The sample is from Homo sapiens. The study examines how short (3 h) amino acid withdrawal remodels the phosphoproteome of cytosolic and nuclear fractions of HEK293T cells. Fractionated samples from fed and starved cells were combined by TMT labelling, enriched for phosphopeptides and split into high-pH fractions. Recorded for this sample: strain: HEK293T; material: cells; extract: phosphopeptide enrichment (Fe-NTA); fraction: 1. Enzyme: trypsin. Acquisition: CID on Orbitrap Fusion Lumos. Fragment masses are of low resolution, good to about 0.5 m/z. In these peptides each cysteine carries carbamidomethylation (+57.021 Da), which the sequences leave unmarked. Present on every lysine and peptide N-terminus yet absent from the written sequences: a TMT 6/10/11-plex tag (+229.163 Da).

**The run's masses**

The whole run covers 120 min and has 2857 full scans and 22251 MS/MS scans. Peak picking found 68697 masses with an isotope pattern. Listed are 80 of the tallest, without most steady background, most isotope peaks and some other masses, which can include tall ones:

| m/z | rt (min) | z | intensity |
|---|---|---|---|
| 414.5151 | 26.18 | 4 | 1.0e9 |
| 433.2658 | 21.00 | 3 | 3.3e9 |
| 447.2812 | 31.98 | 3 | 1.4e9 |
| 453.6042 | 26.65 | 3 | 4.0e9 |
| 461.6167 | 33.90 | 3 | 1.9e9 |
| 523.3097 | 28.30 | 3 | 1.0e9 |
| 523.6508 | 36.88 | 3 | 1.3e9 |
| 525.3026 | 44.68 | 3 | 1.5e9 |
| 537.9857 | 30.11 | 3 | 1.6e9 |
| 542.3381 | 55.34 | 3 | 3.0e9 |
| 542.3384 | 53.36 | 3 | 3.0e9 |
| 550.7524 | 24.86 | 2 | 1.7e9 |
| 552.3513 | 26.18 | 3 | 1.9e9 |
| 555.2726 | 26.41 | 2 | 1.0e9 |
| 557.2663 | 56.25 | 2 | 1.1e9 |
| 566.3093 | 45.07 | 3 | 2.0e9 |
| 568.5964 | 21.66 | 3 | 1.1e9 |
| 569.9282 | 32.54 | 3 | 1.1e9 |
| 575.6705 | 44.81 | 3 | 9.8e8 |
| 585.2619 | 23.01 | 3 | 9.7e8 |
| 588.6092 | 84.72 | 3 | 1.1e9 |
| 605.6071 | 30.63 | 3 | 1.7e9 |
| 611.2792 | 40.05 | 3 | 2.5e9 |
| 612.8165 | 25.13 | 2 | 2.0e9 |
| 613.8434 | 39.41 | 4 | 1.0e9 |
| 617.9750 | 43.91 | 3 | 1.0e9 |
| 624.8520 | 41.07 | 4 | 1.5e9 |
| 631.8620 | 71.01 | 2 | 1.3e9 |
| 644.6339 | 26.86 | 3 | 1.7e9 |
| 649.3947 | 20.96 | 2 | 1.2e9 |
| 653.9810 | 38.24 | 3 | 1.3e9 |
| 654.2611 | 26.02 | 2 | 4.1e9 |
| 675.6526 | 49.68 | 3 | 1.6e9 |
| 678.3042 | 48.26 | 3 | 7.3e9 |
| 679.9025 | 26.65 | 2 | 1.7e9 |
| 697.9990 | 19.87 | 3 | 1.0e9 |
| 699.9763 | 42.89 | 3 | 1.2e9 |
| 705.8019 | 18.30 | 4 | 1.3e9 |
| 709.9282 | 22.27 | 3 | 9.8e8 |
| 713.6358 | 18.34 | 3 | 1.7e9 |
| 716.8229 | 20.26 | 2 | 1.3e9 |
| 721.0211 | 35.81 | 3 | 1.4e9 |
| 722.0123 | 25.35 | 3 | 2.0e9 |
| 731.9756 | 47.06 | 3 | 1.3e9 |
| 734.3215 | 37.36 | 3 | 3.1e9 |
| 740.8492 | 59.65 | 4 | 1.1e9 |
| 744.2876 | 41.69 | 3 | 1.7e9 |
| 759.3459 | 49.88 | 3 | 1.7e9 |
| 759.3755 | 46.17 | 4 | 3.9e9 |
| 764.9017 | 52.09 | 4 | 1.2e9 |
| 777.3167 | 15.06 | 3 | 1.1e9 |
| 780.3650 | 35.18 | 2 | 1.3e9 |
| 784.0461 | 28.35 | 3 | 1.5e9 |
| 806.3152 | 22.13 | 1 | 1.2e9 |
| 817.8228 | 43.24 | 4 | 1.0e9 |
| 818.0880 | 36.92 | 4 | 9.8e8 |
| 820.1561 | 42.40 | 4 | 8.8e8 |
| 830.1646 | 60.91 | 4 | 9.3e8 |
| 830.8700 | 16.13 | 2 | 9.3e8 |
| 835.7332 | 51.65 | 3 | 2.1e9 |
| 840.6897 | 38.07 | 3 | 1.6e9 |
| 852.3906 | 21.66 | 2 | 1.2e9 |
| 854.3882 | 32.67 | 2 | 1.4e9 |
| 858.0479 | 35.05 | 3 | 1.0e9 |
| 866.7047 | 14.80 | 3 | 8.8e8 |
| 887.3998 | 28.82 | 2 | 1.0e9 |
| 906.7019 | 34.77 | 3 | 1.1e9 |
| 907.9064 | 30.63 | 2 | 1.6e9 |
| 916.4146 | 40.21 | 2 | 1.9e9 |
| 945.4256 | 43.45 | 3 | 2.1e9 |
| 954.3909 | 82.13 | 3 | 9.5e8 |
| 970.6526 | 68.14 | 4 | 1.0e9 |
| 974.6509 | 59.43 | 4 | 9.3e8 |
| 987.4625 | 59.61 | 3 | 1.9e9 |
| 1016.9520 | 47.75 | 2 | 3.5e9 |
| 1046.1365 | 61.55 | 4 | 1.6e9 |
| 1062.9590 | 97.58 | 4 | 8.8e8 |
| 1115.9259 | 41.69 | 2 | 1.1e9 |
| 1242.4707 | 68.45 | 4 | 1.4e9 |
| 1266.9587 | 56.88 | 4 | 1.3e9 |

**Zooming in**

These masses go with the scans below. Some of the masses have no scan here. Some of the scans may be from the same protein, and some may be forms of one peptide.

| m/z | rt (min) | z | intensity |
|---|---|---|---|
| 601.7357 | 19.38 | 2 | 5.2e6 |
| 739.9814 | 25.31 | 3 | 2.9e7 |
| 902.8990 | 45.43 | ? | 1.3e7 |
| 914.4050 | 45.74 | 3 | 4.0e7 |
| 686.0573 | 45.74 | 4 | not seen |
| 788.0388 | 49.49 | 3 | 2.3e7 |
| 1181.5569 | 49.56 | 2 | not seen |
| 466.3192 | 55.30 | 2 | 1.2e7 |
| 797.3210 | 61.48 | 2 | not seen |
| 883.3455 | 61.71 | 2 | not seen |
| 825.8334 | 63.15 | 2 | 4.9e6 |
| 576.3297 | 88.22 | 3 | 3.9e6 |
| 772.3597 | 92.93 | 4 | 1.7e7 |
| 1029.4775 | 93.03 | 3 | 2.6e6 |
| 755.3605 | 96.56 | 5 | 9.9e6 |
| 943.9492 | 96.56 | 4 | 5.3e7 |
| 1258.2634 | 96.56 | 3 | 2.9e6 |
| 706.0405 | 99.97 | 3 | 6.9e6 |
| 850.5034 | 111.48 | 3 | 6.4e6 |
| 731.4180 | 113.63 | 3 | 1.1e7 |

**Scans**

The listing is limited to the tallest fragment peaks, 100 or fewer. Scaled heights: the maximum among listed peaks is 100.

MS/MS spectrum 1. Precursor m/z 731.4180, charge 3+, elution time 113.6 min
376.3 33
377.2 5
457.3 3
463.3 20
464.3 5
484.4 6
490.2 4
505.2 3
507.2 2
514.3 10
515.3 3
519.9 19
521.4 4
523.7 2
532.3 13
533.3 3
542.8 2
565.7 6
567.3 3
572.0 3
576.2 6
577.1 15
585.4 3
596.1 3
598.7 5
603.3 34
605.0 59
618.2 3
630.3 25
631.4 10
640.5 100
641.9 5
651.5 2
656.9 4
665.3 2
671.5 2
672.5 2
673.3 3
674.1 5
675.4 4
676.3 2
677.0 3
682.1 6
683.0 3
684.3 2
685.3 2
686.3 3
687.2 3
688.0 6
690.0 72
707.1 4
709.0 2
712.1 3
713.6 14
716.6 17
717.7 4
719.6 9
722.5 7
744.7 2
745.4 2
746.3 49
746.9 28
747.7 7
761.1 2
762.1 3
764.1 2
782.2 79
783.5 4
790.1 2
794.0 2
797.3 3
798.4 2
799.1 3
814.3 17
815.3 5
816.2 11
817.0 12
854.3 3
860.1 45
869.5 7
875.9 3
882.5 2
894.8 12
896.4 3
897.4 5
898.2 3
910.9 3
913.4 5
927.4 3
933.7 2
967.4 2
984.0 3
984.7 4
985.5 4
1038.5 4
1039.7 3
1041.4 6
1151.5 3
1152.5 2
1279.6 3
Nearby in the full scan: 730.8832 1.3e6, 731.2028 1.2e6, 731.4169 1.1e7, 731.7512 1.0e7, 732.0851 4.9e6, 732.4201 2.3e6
Candidates:
  ILDPEGLALGAVIAS[Phospho]SK: high, 85%
  ILDPEGLALGAVIASS[Phospho]K: very low, 10%
Localization is not certain.
From: pre-rRNA 2'-O-ribose RNA methyltransferase FTSJ3 (FTSJ3, Q8IY81)
Annotated peaks under the best match: y1 = 376.3, y1+i = 377.2, y2 = 463.3, y2+i = 464.3, b8^2 = 519.9, y3-H3PO4 = 532.3, y3-H3PO4+i = 533.3, y4-H3PO4 = 603.3, b10^2 = 605.0, y3 = 630.3, y3+i = 631.4, b11^2 = 640.5, b12^2 = 690.0, b13^2 = 746.3, b14^2 = 782.2, y5 = 814.3, y5+i = 815.3, b15-H3PO4^2 = 816.2, b16-H3PO4^2 or y15-H2O^2 = 860.1, y6 = 913.4, b8 = 1038.5, y8 = 1041.4, b11 = 1279.6

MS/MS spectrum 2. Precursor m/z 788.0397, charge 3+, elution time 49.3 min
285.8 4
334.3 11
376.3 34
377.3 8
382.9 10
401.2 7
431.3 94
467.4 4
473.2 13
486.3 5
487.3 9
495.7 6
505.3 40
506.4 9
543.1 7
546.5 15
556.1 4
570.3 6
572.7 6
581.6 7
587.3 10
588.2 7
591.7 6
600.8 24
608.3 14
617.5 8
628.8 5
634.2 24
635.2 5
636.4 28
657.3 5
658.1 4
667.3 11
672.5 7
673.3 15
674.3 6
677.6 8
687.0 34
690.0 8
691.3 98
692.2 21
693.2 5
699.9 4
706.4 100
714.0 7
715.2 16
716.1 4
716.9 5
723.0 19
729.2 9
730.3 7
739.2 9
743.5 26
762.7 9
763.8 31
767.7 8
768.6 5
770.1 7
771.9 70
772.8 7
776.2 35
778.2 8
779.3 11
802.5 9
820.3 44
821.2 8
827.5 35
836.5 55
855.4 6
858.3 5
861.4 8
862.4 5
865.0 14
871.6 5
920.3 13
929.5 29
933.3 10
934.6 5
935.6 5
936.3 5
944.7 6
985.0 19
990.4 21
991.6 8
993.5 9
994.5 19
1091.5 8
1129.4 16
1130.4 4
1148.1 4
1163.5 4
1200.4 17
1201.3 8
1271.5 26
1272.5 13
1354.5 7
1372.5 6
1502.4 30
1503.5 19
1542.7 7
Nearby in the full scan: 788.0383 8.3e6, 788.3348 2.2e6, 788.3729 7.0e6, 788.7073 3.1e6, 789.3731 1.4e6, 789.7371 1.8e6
Candidates:
  GTEASS[Phospho]GTEAATGLEGEEK: low, 50%
  GTEAS[Phospho]SGTEAATGLEGEEK: very low, 30%
  GT[Phospho]EASSGTEAATGLEGEEK: very low, 15%
Localization is not certain.
From: pre-rRNA 2'-O-ribose RNA methyltransferase FTSJ3 (FTSJ3, Q8IY81)
Annotated peaks under the best match: y1 = 376.3, y1+i = 377.3, y2-H2O = 487.3, y7^2 = 495.7, y2 = 505.3, y2+i = 506.4, y8^2 = 546.5, b9-H2O^2 = 556.1, b4-H2O = 570.3, y9-H2O^2 = 572.7, b11-H3PO4^2 = 587.3, b4 = 588.2, b10-H2O^2 = 591.7, b10^2 = 600.8, y10-H2O^2 = 608.3, y10^2 = 617.5, y3 = 634.2, y3+i = 635.2, b11^2 = 636.4, b5-H2O = 657.3, b12^2 = 687.0, y4 = 691.3, y4+i = 692.2, b13-H2O^2 = 706.4, b13^2 = 715.2, b14-H3PO4^2 = 723.0, b14^2 = 771.9, y5 = 820.3, y5+i = 821.2, b15-H2O^2 = 827.5, b15^2 = 836.5, b16^2 = 865.0, b17-H2O^2 = 920.3, b17^2 = 929.5, y6 = 933.3, b18-H2O^2 = 985.0, y7 = 990.4, y7+i = 991.6, y8 = 1091.5, b9 = 1129.4, b9+i = 1130.4, b10 = 1200.4, b10+i = 1201.3, b11 = 1271.5, b11+i = 1272.5, b12-H2O = 1354.5, b12 = 1372.5, b14 = 1542.7

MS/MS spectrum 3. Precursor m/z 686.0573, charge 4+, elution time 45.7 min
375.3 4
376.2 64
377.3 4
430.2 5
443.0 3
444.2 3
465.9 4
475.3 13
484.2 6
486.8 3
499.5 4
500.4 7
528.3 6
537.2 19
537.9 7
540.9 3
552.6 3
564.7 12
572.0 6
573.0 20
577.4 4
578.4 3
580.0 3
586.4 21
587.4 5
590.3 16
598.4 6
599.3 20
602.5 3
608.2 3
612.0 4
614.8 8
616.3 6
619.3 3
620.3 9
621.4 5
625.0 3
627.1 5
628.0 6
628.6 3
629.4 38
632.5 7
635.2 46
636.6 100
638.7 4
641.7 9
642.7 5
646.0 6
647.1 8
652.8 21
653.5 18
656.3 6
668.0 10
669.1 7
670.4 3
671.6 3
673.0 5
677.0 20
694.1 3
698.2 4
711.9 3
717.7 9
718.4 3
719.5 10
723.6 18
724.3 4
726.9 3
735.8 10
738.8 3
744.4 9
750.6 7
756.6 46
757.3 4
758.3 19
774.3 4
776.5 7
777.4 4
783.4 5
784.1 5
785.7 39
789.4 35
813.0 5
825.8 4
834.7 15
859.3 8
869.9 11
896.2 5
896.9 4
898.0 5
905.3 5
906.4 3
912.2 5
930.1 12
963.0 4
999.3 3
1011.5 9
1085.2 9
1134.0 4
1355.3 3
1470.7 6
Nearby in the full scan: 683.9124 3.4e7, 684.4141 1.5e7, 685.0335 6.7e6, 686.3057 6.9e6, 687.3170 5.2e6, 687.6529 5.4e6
Candidates:
  QEEGADAS[Phospho]EEDPTPAGEEDVK: very high, 99%
From: Glutamate-rich protein 1 (ERICH1, Q86X53)
Annotated peaks: y1 = 376.2, y1+i = 377.3, y2 = 475.3, y8^2 = 537.2, b9-H3PO4^2 = 564.7, y3 = 590.3, b3-NH3 = 599.3, b3 = 616.3, b10-H3PO4^2 = 629.4, y10^2 = 636.6, b4-NH3 = 656.3, y4 = 719.5, b11^2 or b12-H3PO4^2 = 735.8, b5 = 744.4, y12^2 = 758.3, b13-H3PO4^2 = 785.7, b13^2 = 834.7, b6 = 859.3, b15-H3PO4^2 = 869.9, b17-H3PO4^2 = 963.0, b19-H3PO4^2 = 1085.2

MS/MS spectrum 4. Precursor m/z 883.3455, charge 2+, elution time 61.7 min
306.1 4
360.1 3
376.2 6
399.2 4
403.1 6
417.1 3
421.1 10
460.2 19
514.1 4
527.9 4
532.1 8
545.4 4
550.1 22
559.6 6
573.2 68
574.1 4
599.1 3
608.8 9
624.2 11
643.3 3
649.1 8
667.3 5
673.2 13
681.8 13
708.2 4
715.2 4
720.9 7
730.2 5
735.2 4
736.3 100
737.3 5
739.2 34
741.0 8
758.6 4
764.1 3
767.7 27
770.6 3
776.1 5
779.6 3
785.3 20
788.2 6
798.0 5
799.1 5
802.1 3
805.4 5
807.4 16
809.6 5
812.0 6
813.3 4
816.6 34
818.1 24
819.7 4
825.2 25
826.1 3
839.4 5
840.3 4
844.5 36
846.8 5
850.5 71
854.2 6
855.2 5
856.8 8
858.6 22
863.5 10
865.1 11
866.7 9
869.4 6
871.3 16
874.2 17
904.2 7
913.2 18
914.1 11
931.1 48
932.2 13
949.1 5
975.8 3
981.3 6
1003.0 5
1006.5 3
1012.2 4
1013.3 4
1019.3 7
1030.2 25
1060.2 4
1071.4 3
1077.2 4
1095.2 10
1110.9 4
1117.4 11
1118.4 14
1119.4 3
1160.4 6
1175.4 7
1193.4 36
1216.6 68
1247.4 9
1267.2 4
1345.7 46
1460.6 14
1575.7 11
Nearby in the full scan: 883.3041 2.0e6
Candidates:
  DDIYVS[Phospho]DVEDDGD: very high, 99%
From: pre-rRNA 2'-O-ribose RNA methyltransferase FTSJ3 (FTSJ3, Q8IY81)
Annotated peaks: y3 = 306.1, y4-H2O = 403.1, y4 = 421.1, b2 = 460.2, y5-H2O = 532.1, a3 = 545.4, y5 = 550.1, b3 = 573.2, b3+i = 574.1, y6 = 649.1, a4 = 708.2, b4 = 736.3, b4+i = 737.3, y7 = 764.1, a5 = 807.4, precursor-H2O^2 = 874.2, y8-H2O = 913.2, y8-H2O+i = 914.1, y8 = 931.1, y9-H2O = 1012.2, y9 = 1030.2, y10-H3PO4 = 1095.2, b7 = 1117.4, b8-H3PO4 = 1118.4, b8-H3PO4+i = 1119.4, y10-H2O = 1175.4, y10 = 1193.4, b8 = 1216.6, b9-H3PO4 = 1247.4, b9 = 1345.7, b10 = 1460.6, b11 = 1575.7

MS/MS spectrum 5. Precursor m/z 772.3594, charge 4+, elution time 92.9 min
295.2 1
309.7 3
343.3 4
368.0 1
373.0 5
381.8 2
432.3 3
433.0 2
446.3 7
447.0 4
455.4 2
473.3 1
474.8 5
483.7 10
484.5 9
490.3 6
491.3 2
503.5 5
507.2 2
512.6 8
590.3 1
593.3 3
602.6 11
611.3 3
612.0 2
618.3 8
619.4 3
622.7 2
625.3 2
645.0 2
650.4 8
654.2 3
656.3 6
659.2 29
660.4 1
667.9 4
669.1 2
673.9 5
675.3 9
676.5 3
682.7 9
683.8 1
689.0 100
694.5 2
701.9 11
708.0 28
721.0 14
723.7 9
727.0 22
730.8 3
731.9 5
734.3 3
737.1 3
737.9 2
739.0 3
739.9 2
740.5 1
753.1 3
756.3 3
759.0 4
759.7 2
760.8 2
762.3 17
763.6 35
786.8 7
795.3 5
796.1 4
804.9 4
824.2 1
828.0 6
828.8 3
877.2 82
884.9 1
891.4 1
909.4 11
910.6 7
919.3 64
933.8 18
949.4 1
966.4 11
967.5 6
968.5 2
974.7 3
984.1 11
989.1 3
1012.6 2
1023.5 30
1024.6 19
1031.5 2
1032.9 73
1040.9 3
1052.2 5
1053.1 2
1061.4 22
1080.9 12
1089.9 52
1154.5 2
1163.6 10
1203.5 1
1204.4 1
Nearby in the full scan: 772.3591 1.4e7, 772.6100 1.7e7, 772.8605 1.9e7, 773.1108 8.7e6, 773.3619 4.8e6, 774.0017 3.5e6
Candidates:
  IFQGSFGGPTLYENPHYQS[Phospho]PNMHR: high, 95%
From: Ribosome biogenesis protein BRX1 homolog (BRIX1, Q8TDN6)
Annotated peaks: b1 = 343.3, b7^2 = 483.7, b2 = 490.3, b2+i = 491.3, b3 = 618.3, b3+i = 619.4, y5 = 654.2, b4 = 675.3, y16^3 = 689.0, y11^2 = 730.8, b5 = 762.3, y12^2 = 795.3, y13-H3PO4^2 = 828.0, y13^2 = 877.2, b6 = 909.4, b15^2 = 919.3, y14^2 = 933.8, b7 = 966.4, b7+i = 967.5, y15^2 = 984.1, b8 = 1023.5, b8+i = 1024.6, y16^2 = 1032.9, y17^2 = 1061.4, y18-NH3^2 or y18-H2O^2 = 1080.9, y18^2 = 1089.9

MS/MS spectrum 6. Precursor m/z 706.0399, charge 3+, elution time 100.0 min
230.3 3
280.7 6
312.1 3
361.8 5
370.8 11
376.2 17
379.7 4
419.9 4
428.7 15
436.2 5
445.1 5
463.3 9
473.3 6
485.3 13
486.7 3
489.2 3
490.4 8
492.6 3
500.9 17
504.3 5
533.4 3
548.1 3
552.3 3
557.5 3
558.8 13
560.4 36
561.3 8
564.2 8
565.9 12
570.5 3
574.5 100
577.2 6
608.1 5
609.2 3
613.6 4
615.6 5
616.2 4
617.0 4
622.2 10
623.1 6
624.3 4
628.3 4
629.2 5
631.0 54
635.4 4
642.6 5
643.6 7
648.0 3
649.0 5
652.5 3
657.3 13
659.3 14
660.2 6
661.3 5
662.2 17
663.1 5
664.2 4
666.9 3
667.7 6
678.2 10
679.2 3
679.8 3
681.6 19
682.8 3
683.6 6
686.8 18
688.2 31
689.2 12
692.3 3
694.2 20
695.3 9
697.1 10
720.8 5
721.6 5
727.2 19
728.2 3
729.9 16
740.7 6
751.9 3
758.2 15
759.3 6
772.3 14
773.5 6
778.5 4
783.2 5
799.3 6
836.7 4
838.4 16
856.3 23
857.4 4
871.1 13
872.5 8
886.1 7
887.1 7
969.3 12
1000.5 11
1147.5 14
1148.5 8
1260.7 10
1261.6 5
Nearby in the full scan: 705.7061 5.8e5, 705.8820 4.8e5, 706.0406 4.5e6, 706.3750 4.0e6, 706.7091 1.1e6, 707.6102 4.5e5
Candidates:
  TAASVLNNFIES[Phospho]PSK: very high, 98%
From: Methylcytosine dioxygenase TET2 (TET2, Q6N021)
Annotated peaks: y1 = 376.2, y5^2 = 428.7, y2 = 463.3, b3 = 473.3, y6^2 = 485.3, b8^2 = 500.9, y7^2 = 558.8, y3 = 560.4, y3+i = 561.3, b9^2 = 574.5, b10^2 = 631.0, b5 = 659.3, b5+i = 660.2, y4 = 727.2, y4+i = 728.2, y5-H3PO4 = 758.2, y5-H3PO4+i = 759.3, b6 = 772.3, y5-H2O = 838.4, y5 = 856.3, y5+i = 857.4, b14^2 = 871.1, y6 = 969.3, b8 = 1000.5, b9 = 1147.5, b9+i = 1148.5, b10 = 1260.7, b10+i = 1261.6

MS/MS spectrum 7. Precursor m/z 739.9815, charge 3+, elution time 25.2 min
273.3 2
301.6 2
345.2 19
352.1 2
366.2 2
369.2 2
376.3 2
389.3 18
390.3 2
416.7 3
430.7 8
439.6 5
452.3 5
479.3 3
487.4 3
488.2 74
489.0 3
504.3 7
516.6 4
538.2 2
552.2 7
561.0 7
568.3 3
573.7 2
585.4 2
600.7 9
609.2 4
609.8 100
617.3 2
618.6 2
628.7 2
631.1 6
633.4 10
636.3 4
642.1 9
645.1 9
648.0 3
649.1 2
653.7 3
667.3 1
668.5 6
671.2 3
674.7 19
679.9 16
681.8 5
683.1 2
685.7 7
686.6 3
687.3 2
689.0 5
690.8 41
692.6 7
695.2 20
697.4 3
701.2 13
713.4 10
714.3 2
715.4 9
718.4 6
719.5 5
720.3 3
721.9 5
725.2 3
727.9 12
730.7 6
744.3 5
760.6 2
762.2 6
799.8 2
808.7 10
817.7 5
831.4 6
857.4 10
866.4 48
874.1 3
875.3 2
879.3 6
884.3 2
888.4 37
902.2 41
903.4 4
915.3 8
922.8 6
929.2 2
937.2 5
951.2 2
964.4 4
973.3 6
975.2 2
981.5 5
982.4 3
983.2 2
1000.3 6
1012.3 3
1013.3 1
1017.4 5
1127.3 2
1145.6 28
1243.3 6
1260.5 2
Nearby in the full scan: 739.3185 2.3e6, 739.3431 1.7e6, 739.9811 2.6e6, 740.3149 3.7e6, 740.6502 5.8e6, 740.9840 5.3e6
Candidates:
  DTREEDGADAS[Phospho]EEDLTR: very high, 99%
From: Glutamate-rich protein 1 (ERICH1, Q86X53)
Annotated peaks: b1 = 345.2, y3 = 389.3, y3+i = 390.3, b6^2 = 488.2, y4 = 504.3, b8^2 = 552.2, b9-H2O^2 = 600.7, b9^2 = 609.8, y5 = 633.4, b10^2 = 645.1, y12^2 or b11-H3PO4^2 = 679.9, y13-H3PO4^2 = 695.2, b4-H2O = 713.4, b4-H2O+i = 714.3, y6 = 762.2, y14^2 or b13-H3PO4^2 = 808.7, y7-H3PO4 = 831.4, b14-H3PO4^2 = 866.4, y16-H3PO4^2 = 888.4, b14^2 = 915.3, b15-H3PO4^2 = 922.8, y9-H3PO4 = 1017.4, y11-H3PO4 = 1145.6, y12-H3PO4 = 1260.5

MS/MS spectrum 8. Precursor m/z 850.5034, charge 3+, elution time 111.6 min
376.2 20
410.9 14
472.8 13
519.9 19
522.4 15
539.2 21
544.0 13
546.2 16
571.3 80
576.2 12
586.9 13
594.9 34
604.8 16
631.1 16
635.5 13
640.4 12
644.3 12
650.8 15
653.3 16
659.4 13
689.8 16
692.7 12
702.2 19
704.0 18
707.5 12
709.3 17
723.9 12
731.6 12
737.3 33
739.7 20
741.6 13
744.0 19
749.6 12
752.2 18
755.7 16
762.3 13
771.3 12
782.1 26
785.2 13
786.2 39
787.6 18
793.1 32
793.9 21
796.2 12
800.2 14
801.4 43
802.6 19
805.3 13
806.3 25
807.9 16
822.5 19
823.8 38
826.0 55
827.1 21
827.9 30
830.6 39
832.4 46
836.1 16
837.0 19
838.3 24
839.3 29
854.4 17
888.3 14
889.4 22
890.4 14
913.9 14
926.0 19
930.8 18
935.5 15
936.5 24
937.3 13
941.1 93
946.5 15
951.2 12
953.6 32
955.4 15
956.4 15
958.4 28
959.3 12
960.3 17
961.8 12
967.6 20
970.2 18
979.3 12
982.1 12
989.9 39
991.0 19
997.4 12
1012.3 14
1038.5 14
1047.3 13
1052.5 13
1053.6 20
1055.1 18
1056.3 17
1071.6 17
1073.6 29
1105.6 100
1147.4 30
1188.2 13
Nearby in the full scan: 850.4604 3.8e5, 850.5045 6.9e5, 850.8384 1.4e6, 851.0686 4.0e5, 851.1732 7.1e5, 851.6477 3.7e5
Against scan 1, the neutral mass is about 357.26 Da heavier. The peaks in common include that scan's b10^2, b14^2 and y1.
Candidates:
  ILDPEGLALGAVIAS[Phospho]SKK: low, 50%
  ILDPEGLALGAVIASS[Phospho]KK: low, 45%
Localization is not certain.
From: pre-rRNA 2'-O-ribose RNA methyltransferase FTSJ3 (FTSJ3, Q8IY81)
Annotated peaks under the best match: y1 = 376.2, b3 = 571.3, b10^2 = 604.8, b11^2 or a4 = 640.4, b14^2 = 782.1, b6 = 854.4, y15-H3PO4^2 or y14^2 = 941.1, b7 = 967.6, y15^2 = 989.9

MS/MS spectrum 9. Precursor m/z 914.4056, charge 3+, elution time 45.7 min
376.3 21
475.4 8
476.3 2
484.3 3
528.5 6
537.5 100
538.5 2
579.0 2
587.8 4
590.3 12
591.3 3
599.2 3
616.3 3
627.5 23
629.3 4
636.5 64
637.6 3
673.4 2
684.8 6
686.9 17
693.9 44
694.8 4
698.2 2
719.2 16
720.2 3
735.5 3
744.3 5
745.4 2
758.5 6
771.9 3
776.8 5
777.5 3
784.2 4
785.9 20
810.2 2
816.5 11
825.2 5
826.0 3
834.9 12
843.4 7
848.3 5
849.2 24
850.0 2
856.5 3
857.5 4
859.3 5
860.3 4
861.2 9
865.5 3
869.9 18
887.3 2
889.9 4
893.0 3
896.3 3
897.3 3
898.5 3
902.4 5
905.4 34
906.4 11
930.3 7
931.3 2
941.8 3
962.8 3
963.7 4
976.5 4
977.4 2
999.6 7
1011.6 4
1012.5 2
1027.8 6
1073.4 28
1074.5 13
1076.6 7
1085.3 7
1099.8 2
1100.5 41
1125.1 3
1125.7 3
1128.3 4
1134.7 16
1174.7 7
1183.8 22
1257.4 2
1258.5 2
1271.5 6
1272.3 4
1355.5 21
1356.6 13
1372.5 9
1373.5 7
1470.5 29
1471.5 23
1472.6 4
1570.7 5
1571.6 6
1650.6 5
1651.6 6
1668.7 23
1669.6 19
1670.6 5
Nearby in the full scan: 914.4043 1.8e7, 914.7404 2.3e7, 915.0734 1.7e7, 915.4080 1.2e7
Same neutral mass as scan 3, in a different charge state and at about the same time. Recurring here: scan 3's b13^2, y1, y2, y3, y4, y8^2, y10^2 and y12^2.
Candidates:
  QEEGADAS[Phospho]EEDPTPAGEEDVK: very high, 99%
From: Glutamate-rich protein 1 (ERICH1, Q86X53)
Annotated peaks: y1 = 376.3, y2 = 475.4, y2+i = 476.3, y8^2 = 537.5, y3 = 590.3, y3+i = 591.3, b3-NH3 = 599.2, b3 = 616.3, y10-H2O^2 = 627.5, b10-H3PO4^2 = 629.3, y10^2 = 636.5, b4 = 673.4, b11-H3PO4^2 = 686.9, y11^2 = 693.9, y4 = 719.2, y4+i = 720.2, b5 = 744.3, b5+i = 745.4, y12^2 = 758.5, b12^2 = 784.2, b13-H3PO4^2 = 785.9, b13^2 = 834.9, y14-H3PO4^2 = 857.5, b6 = 859.3, b15-H3PO4^2 = 869.9, y15-H3PO4^2 = 893.0, y6 = 905.4, b7 = 930.3, b7+i = 931.3, y15^2 = 941.8, y7 = 976.5, y7+i = 977.4, y8 = 1073.4, y8+i = 1074.5, b20-H3PO4^2 = 1134.7, b20^2 or y20-H2O^2 = 1183.8, b10-H3PO4 = 1257.4, b10 = 1355.5, b10+i = 1356.6, b11-H3PO4 = 1372.5, b11-H3PO4+i = 1373.5, b11 = 1470.5, b11+i = 1471.5, b13-H3PO4 = 1570.7, b13-H3PO4+i = 1571.6, b13-H2O = 1650.6, b13-NH3 = 1651.6, b13 = 1668.7, b13+i = 1669.6

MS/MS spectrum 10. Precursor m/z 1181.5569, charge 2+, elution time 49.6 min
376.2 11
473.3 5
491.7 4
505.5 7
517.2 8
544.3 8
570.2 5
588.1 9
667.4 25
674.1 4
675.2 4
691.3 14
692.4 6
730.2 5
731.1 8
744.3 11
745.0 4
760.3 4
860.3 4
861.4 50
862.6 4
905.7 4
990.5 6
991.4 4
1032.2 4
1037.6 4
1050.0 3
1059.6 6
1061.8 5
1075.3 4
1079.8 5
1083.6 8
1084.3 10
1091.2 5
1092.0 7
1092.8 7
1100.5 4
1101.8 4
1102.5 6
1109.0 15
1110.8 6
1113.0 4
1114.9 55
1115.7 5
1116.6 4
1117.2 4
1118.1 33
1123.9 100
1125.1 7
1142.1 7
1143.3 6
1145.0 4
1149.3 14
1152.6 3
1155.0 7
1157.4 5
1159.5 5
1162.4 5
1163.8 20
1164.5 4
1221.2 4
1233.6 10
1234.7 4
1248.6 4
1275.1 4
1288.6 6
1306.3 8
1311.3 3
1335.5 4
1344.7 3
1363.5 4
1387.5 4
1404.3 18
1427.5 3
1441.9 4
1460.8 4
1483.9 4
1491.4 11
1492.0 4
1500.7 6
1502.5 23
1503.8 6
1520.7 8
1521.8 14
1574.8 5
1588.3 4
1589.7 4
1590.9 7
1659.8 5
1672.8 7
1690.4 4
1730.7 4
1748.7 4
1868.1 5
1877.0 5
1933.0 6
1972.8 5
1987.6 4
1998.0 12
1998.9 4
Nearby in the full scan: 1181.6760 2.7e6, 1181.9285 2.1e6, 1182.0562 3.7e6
Candidates:
  GTEASS[Phospho]GTEAATGLEGEEK: low, 60%
  GTEASSGT[Phospho]EAATGLEGEEK: very low, 15%
  GTEAS[Phospho]SGTEAATGLEGEEK: very low, 10%
Localization is not certain.
From: pre-rRNA 2'-O-ribose RNA methyltransferase FTSJ3 (FTSJ3, Q8IY81)
Annotated peaks under the best match: y1 = 376.2, b3 = 517.2, b4-H2O = 570.2, b4 = 588.1, b5 = 675.2, y4 = 691.3, y4+i = 692.4, b6-H3PO4 = 744.3, y7 = 990.5, y7+i = 991.4, b10-H3PO4 = 1102.5, y10 = 1233.6, y10+i = 1234.7, y13 = 1520.7, y14-H3PO4 = 1589.7, y17-H3PO4 = 1877.0

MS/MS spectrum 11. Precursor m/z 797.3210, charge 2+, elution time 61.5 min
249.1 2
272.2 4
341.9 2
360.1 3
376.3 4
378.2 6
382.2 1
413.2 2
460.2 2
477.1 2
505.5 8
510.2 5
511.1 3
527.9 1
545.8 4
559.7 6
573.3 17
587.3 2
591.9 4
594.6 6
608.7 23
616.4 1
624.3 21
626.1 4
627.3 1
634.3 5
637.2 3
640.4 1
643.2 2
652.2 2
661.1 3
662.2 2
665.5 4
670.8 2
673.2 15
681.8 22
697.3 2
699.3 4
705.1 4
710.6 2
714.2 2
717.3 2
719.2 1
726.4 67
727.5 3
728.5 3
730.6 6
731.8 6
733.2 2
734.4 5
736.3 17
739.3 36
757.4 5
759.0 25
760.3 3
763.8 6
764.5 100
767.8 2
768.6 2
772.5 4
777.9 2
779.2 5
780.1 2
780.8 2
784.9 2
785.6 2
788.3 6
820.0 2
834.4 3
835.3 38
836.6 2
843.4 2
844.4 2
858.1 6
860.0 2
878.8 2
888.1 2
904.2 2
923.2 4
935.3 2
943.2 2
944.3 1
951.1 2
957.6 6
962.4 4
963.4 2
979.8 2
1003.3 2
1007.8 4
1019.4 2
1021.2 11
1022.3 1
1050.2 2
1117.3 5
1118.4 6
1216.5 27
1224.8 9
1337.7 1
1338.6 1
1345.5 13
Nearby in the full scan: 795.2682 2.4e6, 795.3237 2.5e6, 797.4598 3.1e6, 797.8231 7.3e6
Against scan 4, this peptide measures about 172.05 Da lighter. Recurring here: scan 4's b2, b3, b4, b7, b8 and b9. Shifted by that mass: that scan's y5 to 378.2 (y3 here), y6 to 477.1 (y4 here), y8 to 759.0 (y6 here), y10 to 1021.2 (y8 here).
Candidates:
  DDIYVS[Phospho]DVEDD: very high, 99%
From: pre-rRNA 2'-O-ribose RNA methyltransferase FTSJ3 (FTSJ3, Q8IY81)
Annotated peaks: y3-H2O = 360.1, y3 = 378.2, b2 = 460.2, y4 = 477.1, b3 = 573.3, y6-H3PO4 = 661.1, y6-H3PO4+i = 662.2, b4 = 736.3, y6 = 759.0, y7-H3PO4 = 760.3, b5 = 835.3, y8-H3PO4 = 923.2, b7-H3PO4 = 1019.4, y8 = 1021.2, y8+i = 1022.3, b7 = 1117.3, b8-H3PO4 = 1118.4, b8 = 1216.5, b9 = 1345.5

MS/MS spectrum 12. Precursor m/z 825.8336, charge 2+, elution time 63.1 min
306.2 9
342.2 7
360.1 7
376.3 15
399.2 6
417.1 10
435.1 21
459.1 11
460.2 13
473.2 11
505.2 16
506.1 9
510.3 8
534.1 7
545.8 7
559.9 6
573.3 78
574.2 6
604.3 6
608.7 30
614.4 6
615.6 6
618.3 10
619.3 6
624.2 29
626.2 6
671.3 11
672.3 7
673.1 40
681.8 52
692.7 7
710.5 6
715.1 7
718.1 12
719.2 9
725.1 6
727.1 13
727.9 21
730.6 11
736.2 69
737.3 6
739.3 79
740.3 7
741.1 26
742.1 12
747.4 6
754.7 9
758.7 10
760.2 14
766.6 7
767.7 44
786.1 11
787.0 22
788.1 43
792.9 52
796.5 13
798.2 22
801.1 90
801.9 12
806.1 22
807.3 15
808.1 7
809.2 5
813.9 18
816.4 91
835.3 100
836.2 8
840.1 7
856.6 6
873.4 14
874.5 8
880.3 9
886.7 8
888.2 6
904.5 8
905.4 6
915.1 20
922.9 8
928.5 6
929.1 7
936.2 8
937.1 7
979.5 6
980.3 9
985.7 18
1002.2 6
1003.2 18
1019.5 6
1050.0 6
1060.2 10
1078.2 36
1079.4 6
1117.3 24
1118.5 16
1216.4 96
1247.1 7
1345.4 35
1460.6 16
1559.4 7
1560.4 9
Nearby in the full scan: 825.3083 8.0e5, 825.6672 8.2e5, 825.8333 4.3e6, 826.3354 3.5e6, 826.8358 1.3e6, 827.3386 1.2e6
Against scan 11, this peptide measures about 57.03 Da heavier. The peaks in common include that scan's b2, b3, b4, b5, b7, b8 and b9. Shifted by that mass: scan 11's y3 to 435.1 (y4 here), y4 to 534.1 (y5 here), y8 to 1078.2 (y9 here).
Candidates:
  DDIYVS[Phospho]DVEDDG: very high, 99%
From: pre-rRNA 2'-O-ribose RNA methyltransferase FTSJ3 (FTSJ3, Q8IY81)
Annotated peaks: y4-H2O = 417.1, y4 = 435.1, b2 = 460.2, y5 = 534.1, b3 = 573.3, b3+i = 574.2, y7-H3PO4 = 718.1, b4 = 736.2, b4+i = 737.3, precursor-H2O^2 = 816.4, b5 = 835.3, b5+i = 836.2, b6-H3PO4 = 904.5, b6-H3PO4+i = 905.4, y8 = 915.1, y9-H3PO4 = 980.3, b6 = 1002.2, b7-H3PO4 = 1019.5, y9-H2O = 1060.2, y9 = 1078.2, y9+i = 1079.4, b7 = 1117.3, b8 = 1216.4, b9 = 1345.4, b10 = 1460.6

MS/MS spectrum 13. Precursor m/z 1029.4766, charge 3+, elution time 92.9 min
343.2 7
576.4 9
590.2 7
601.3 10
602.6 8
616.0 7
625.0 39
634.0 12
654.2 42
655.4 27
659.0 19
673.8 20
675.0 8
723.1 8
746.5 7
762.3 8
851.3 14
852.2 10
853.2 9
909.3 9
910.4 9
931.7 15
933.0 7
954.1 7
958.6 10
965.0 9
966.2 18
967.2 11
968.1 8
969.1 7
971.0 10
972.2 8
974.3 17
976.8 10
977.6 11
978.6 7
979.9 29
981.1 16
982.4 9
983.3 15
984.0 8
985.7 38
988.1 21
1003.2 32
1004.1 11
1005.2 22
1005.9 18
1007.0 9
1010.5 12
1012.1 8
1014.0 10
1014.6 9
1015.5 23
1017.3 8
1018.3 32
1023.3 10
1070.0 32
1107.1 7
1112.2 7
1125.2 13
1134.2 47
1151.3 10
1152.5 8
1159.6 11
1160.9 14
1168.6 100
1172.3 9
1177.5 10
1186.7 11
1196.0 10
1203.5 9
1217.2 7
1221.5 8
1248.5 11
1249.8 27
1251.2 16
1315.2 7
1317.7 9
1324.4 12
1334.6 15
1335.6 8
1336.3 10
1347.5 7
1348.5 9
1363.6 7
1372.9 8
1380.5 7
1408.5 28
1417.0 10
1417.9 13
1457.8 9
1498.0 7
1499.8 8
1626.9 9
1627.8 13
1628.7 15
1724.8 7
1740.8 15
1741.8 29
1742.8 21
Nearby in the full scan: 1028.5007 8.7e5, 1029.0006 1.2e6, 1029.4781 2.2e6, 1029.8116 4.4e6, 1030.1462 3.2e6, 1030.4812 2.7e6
The same neutral mass as scan 5, in a different charge state and at about the same time. Shared peaks include scan 5's b1, b5, b6 and y5.
Candidates:
  IFQGSFGGPTLYENPHYQS[Phospho]PNMHR: very high, 99%
From: Ribosome biogenesis protein BRX1 homolog (BRIX1, Q8TDN6)
Annotated peaks: b1 = 343.2, y9-H3PO4^2 = 576.4, b3-NH3 = 601.3, y10-H3PO4^2 or y9^2 = 625.0, y5 = 654.2, y10^2 = 673.8, y12-H3PO4^2 = 746.5, b5 = 762.3, y7-H3PO4 = 851.3, b6 = 909.3, b16^2 = 988.1, y17-H3PO4^2 = 1012.1, b8 or y16-H2O^2 = 1023.3, b17^2 = 1070.0, y8 = 1112.2, y9-H3PO4 = 1151.3, y9-H3PO4+i = 1152.5, b10-H2O = 1203.5, b10 = 1221.5, y10-H3PO4 = 1248.5, b11-NH3 = 1317.7, b11 = 1334.6, b11+i = 1335.6, y23-H2O^2 = 1363.6, y23^2 = 1372.9, b13 = 1626.9, b14 = 1740.8

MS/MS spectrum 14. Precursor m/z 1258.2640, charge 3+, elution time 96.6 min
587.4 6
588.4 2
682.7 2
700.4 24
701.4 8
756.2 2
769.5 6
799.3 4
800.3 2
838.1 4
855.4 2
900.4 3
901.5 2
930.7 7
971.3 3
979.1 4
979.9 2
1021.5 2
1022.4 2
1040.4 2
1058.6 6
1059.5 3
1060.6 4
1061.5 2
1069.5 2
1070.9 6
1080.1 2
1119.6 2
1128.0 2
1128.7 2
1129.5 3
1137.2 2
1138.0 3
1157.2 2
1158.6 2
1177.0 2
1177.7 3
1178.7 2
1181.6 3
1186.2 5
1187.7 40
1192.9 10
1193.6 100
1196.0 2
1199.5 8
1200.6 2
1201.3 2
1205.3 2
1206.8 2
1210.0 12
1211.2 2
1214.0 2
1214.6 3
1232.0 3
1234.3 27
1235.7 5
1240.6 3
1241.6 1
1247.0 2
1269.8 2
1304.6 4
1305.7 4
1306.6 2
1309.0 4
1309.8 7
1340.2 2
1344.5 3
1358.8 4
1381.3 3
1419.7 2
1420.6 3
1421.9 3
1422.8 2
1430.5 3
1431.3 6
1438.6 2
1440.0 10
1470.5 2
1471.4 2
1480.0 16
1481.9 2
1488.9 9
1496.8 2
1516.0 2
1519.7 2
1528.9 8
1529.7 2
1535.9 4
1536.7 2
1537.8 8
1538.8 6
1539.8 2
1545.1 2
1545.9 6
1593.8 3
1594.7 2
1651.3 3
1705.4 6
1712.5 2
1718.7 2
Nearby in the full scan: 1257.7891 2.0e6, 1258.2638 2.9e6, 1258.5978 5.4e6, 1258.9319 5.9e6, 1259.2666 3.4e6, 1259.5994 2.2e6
Candidates:
  KPVNYSQFDHS[Phospho]DS[Phospho]DDDFVSATVPLNK: very high, 98%
From: RAD51-associated protein 1 (RAD51AP1, Q96B01)
Annotated peaks: b1 = 587.4, b1+i = 588.4, y4 = 700.4, y4+i = 701.4, y8 = 1058.6, y8+i = 1059.5, b5 = 1060.6, b5+i = 1061.5, b14-H3PO4^2 = 1070.9, b16-H3PO4^2 = 1186.2, y11 = 1419.7, b9 = 1537.8, b9+i = 1538.8

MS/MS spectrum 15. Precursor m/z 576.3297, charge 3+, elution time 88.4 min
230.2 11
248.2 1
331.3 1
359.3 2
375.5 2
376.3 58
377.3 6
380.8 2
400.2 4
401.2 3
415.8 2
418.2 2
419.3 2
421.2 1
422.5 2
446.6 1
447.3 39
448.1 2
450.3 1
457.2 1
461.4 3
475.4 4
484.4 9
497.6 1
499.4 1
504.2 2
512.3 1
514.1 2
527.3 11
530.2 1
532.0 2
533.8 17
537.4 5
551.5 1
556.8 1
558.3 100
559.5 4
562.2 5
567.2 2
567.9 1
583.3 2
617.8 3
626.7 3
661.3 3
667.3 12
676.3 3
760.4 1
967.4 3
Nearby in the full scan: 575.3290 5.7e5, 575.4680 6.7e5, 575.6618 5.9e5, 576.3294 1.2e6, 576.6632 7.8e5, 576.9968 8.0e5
Candidates:
  SSSS[Phospho]PLVVVSVK: moderate, 70%
  SSS[Phospho]SPLVVVSVK: very low, 15%
Localization is not certain.
From: RAD51-associated protein 1 (RAD51AP1, Q96B01)
Annotated peaks under the best match: y1 = 376.3, y1+i = 377.3, b7^2 = 484.4, y8-NH3^2 = 527.3, b8^2 = 533.8, y3 = 562.2, b9^2 = 583.3, b10-H2O^2 = 617.8, y4 = 661.3, b11-H2O^2 = 667.3, b11^2 = 676.3, b7 = 967.4

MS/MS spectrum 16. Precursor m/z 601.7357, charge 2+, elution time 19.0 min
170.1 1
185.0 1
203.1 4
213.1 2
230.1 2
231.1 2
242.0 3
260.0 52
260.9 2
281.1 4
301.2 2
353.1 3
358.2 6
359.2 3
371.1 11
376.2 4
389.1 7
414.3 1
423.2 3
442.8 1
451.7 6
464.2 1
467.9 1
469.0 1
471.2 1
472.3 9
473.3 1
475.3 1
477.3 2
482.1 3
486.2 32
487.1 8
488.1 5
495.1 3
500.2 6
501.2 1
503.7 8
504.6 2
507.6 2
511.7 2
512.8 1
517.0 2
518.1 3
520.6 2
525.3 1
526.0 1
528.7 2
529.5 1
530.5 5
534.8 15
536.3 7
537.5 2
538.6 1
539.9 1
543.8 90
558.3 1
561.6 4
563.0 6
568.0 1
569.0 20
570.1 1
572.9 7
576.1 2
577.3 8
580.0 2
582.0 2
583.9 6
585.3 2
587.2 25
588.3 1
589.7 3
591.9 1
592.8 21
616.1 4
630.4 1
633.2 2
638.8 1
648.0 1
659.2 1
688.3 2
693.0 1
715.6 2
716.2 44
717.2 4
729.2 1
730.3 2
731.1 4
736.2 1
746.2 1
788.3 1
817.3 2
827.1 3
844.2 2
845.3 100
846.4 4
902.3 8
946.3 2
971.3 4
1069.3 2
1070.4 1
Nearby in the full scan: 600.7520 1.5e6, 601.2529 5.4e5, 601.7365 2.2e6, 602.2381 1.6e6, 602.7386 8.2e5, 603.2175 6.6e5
Candidates:
  ELDEEGS[Phospho]D: very high, 99%
From: Protein cholesin (CHLSN, Q9BRJ6)
Annotated peaks: y2-H3PO4 = 203.1, y3-H3PO4 = 260.0, y4-H3PO4 = 389.1, b2 = 472.3, b2+i = 473.3, y5-H3PO4 = 518.1, b3 = 587.2, b3+i = 588.3, precursor-H2O^2 = 592.8, y5 = 616.1, b4 = 716.2, b4+i = 717.2, y6 = 731.1, y7 = 844.2, b5 = 845.3, b5+i = 846.4, b6 = 902.3, b7-H3PO4 = 971.3

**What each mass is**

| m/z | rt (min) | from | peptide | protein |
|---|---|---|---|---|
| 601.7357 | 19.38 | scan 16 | ELDEEGS[Phospho]D | CHLSN |
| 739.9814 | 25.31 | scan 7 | DTREEDGADAS[Phospho]EEDLTR | ERICH1 |
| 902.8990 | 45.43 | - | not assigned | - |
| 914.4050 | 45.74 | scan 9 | QEEGADAS[Phospho]EEDPTPAGEEDVK | ERICH1 |
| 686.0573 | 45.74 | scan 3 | QEEGADAS[Phospho]EEDPTPAGEEDVK | ERICH1 |
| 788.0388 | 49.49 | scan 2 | GTEASS[Phospho]GTEAATGLEGEEK (site uncertain) | FTSJ3 |
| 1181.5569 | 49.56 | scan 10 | GTEASS[Phospho]GTEAATGLEGEEK (site uncertain) | FTSJ3 |
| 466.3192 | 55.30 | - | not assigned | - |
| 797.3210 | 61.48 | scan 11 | DDIYVS[Phospho]DVEDD | FTSJ3 |
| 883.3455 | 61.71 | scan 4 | DDIYVS[Phospho]DVEDDGD | FTSJ3 |
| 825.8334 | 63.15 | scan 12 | DDIYVS[Phospho]DVEDDG | FTSJ3 |
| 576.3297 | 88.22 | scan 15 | SSSS[Phospho]PLVVVSVK (site uncertain) | RAD51AP1 |
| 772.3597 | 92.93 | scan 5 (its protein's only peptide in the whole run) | IFQGSFGGPTLYENPHYQS[Phospho]PNMHR | BRIX1 (rests on one peptide) |
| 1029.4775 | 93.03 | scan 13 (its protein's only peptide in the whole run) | IFQGSFGGPTLYENPHYQS[Phospho]PNMHR | BRIX1 (rests on one peptide) |
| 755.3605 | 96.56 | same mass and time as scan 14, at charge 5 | KPVNYSQFDHS[Phospho]DS[Phospho]DDDFVSATVPLNK | RAD51AP1 |
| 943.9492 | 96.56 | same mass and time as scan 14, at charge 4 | KPVNYSQFDHS[Phospho]DS[Phospho]DDDFVSATVPLNK | RAD51AP1 |
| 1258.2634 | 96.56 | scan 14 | KPVNYSQFDHS[Phospho]DS[Phospho]DDDFVSATVPLNK | RAD51AP1 |
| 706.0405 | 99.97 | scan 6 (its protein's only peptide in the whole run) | TAASVLNNFIES[Phospho]PSK | TET2 (rests on one peptide) |
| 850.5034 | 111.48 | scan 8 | ILDPEGLALGAVIAS[Phospho]SKK (site uncertain) | FTSJ3 |
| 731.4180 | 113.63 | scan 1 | ILDPEGLALGAVIAS[Phospho]SK (site uncertain) | FTSJ3 |

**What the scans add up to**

- Scans 1, 2, 4, 8, 10, 11 and 12: 6 peptides of pre-rRNA 2'-O-ribose RNA methyltransferase FTSJ3 (FTSJ3, Q8IY81). These scans cover residues 453-465, 594-612 and 662-679 of its 847 residues.
- Scans 3, 7 and 9: 2 peptides of Glutamate-rich protein 1 (ERICH1, Q86X53). These scans cover residues 228-244 and 247-267 of its 443 residues.
- Scans 14 and 15: 2 peptides of RAD51-associated protein 1 (RAD51AP1, Q96B01). These scans cover residues 9-34 and 315-326 of its 352 residues.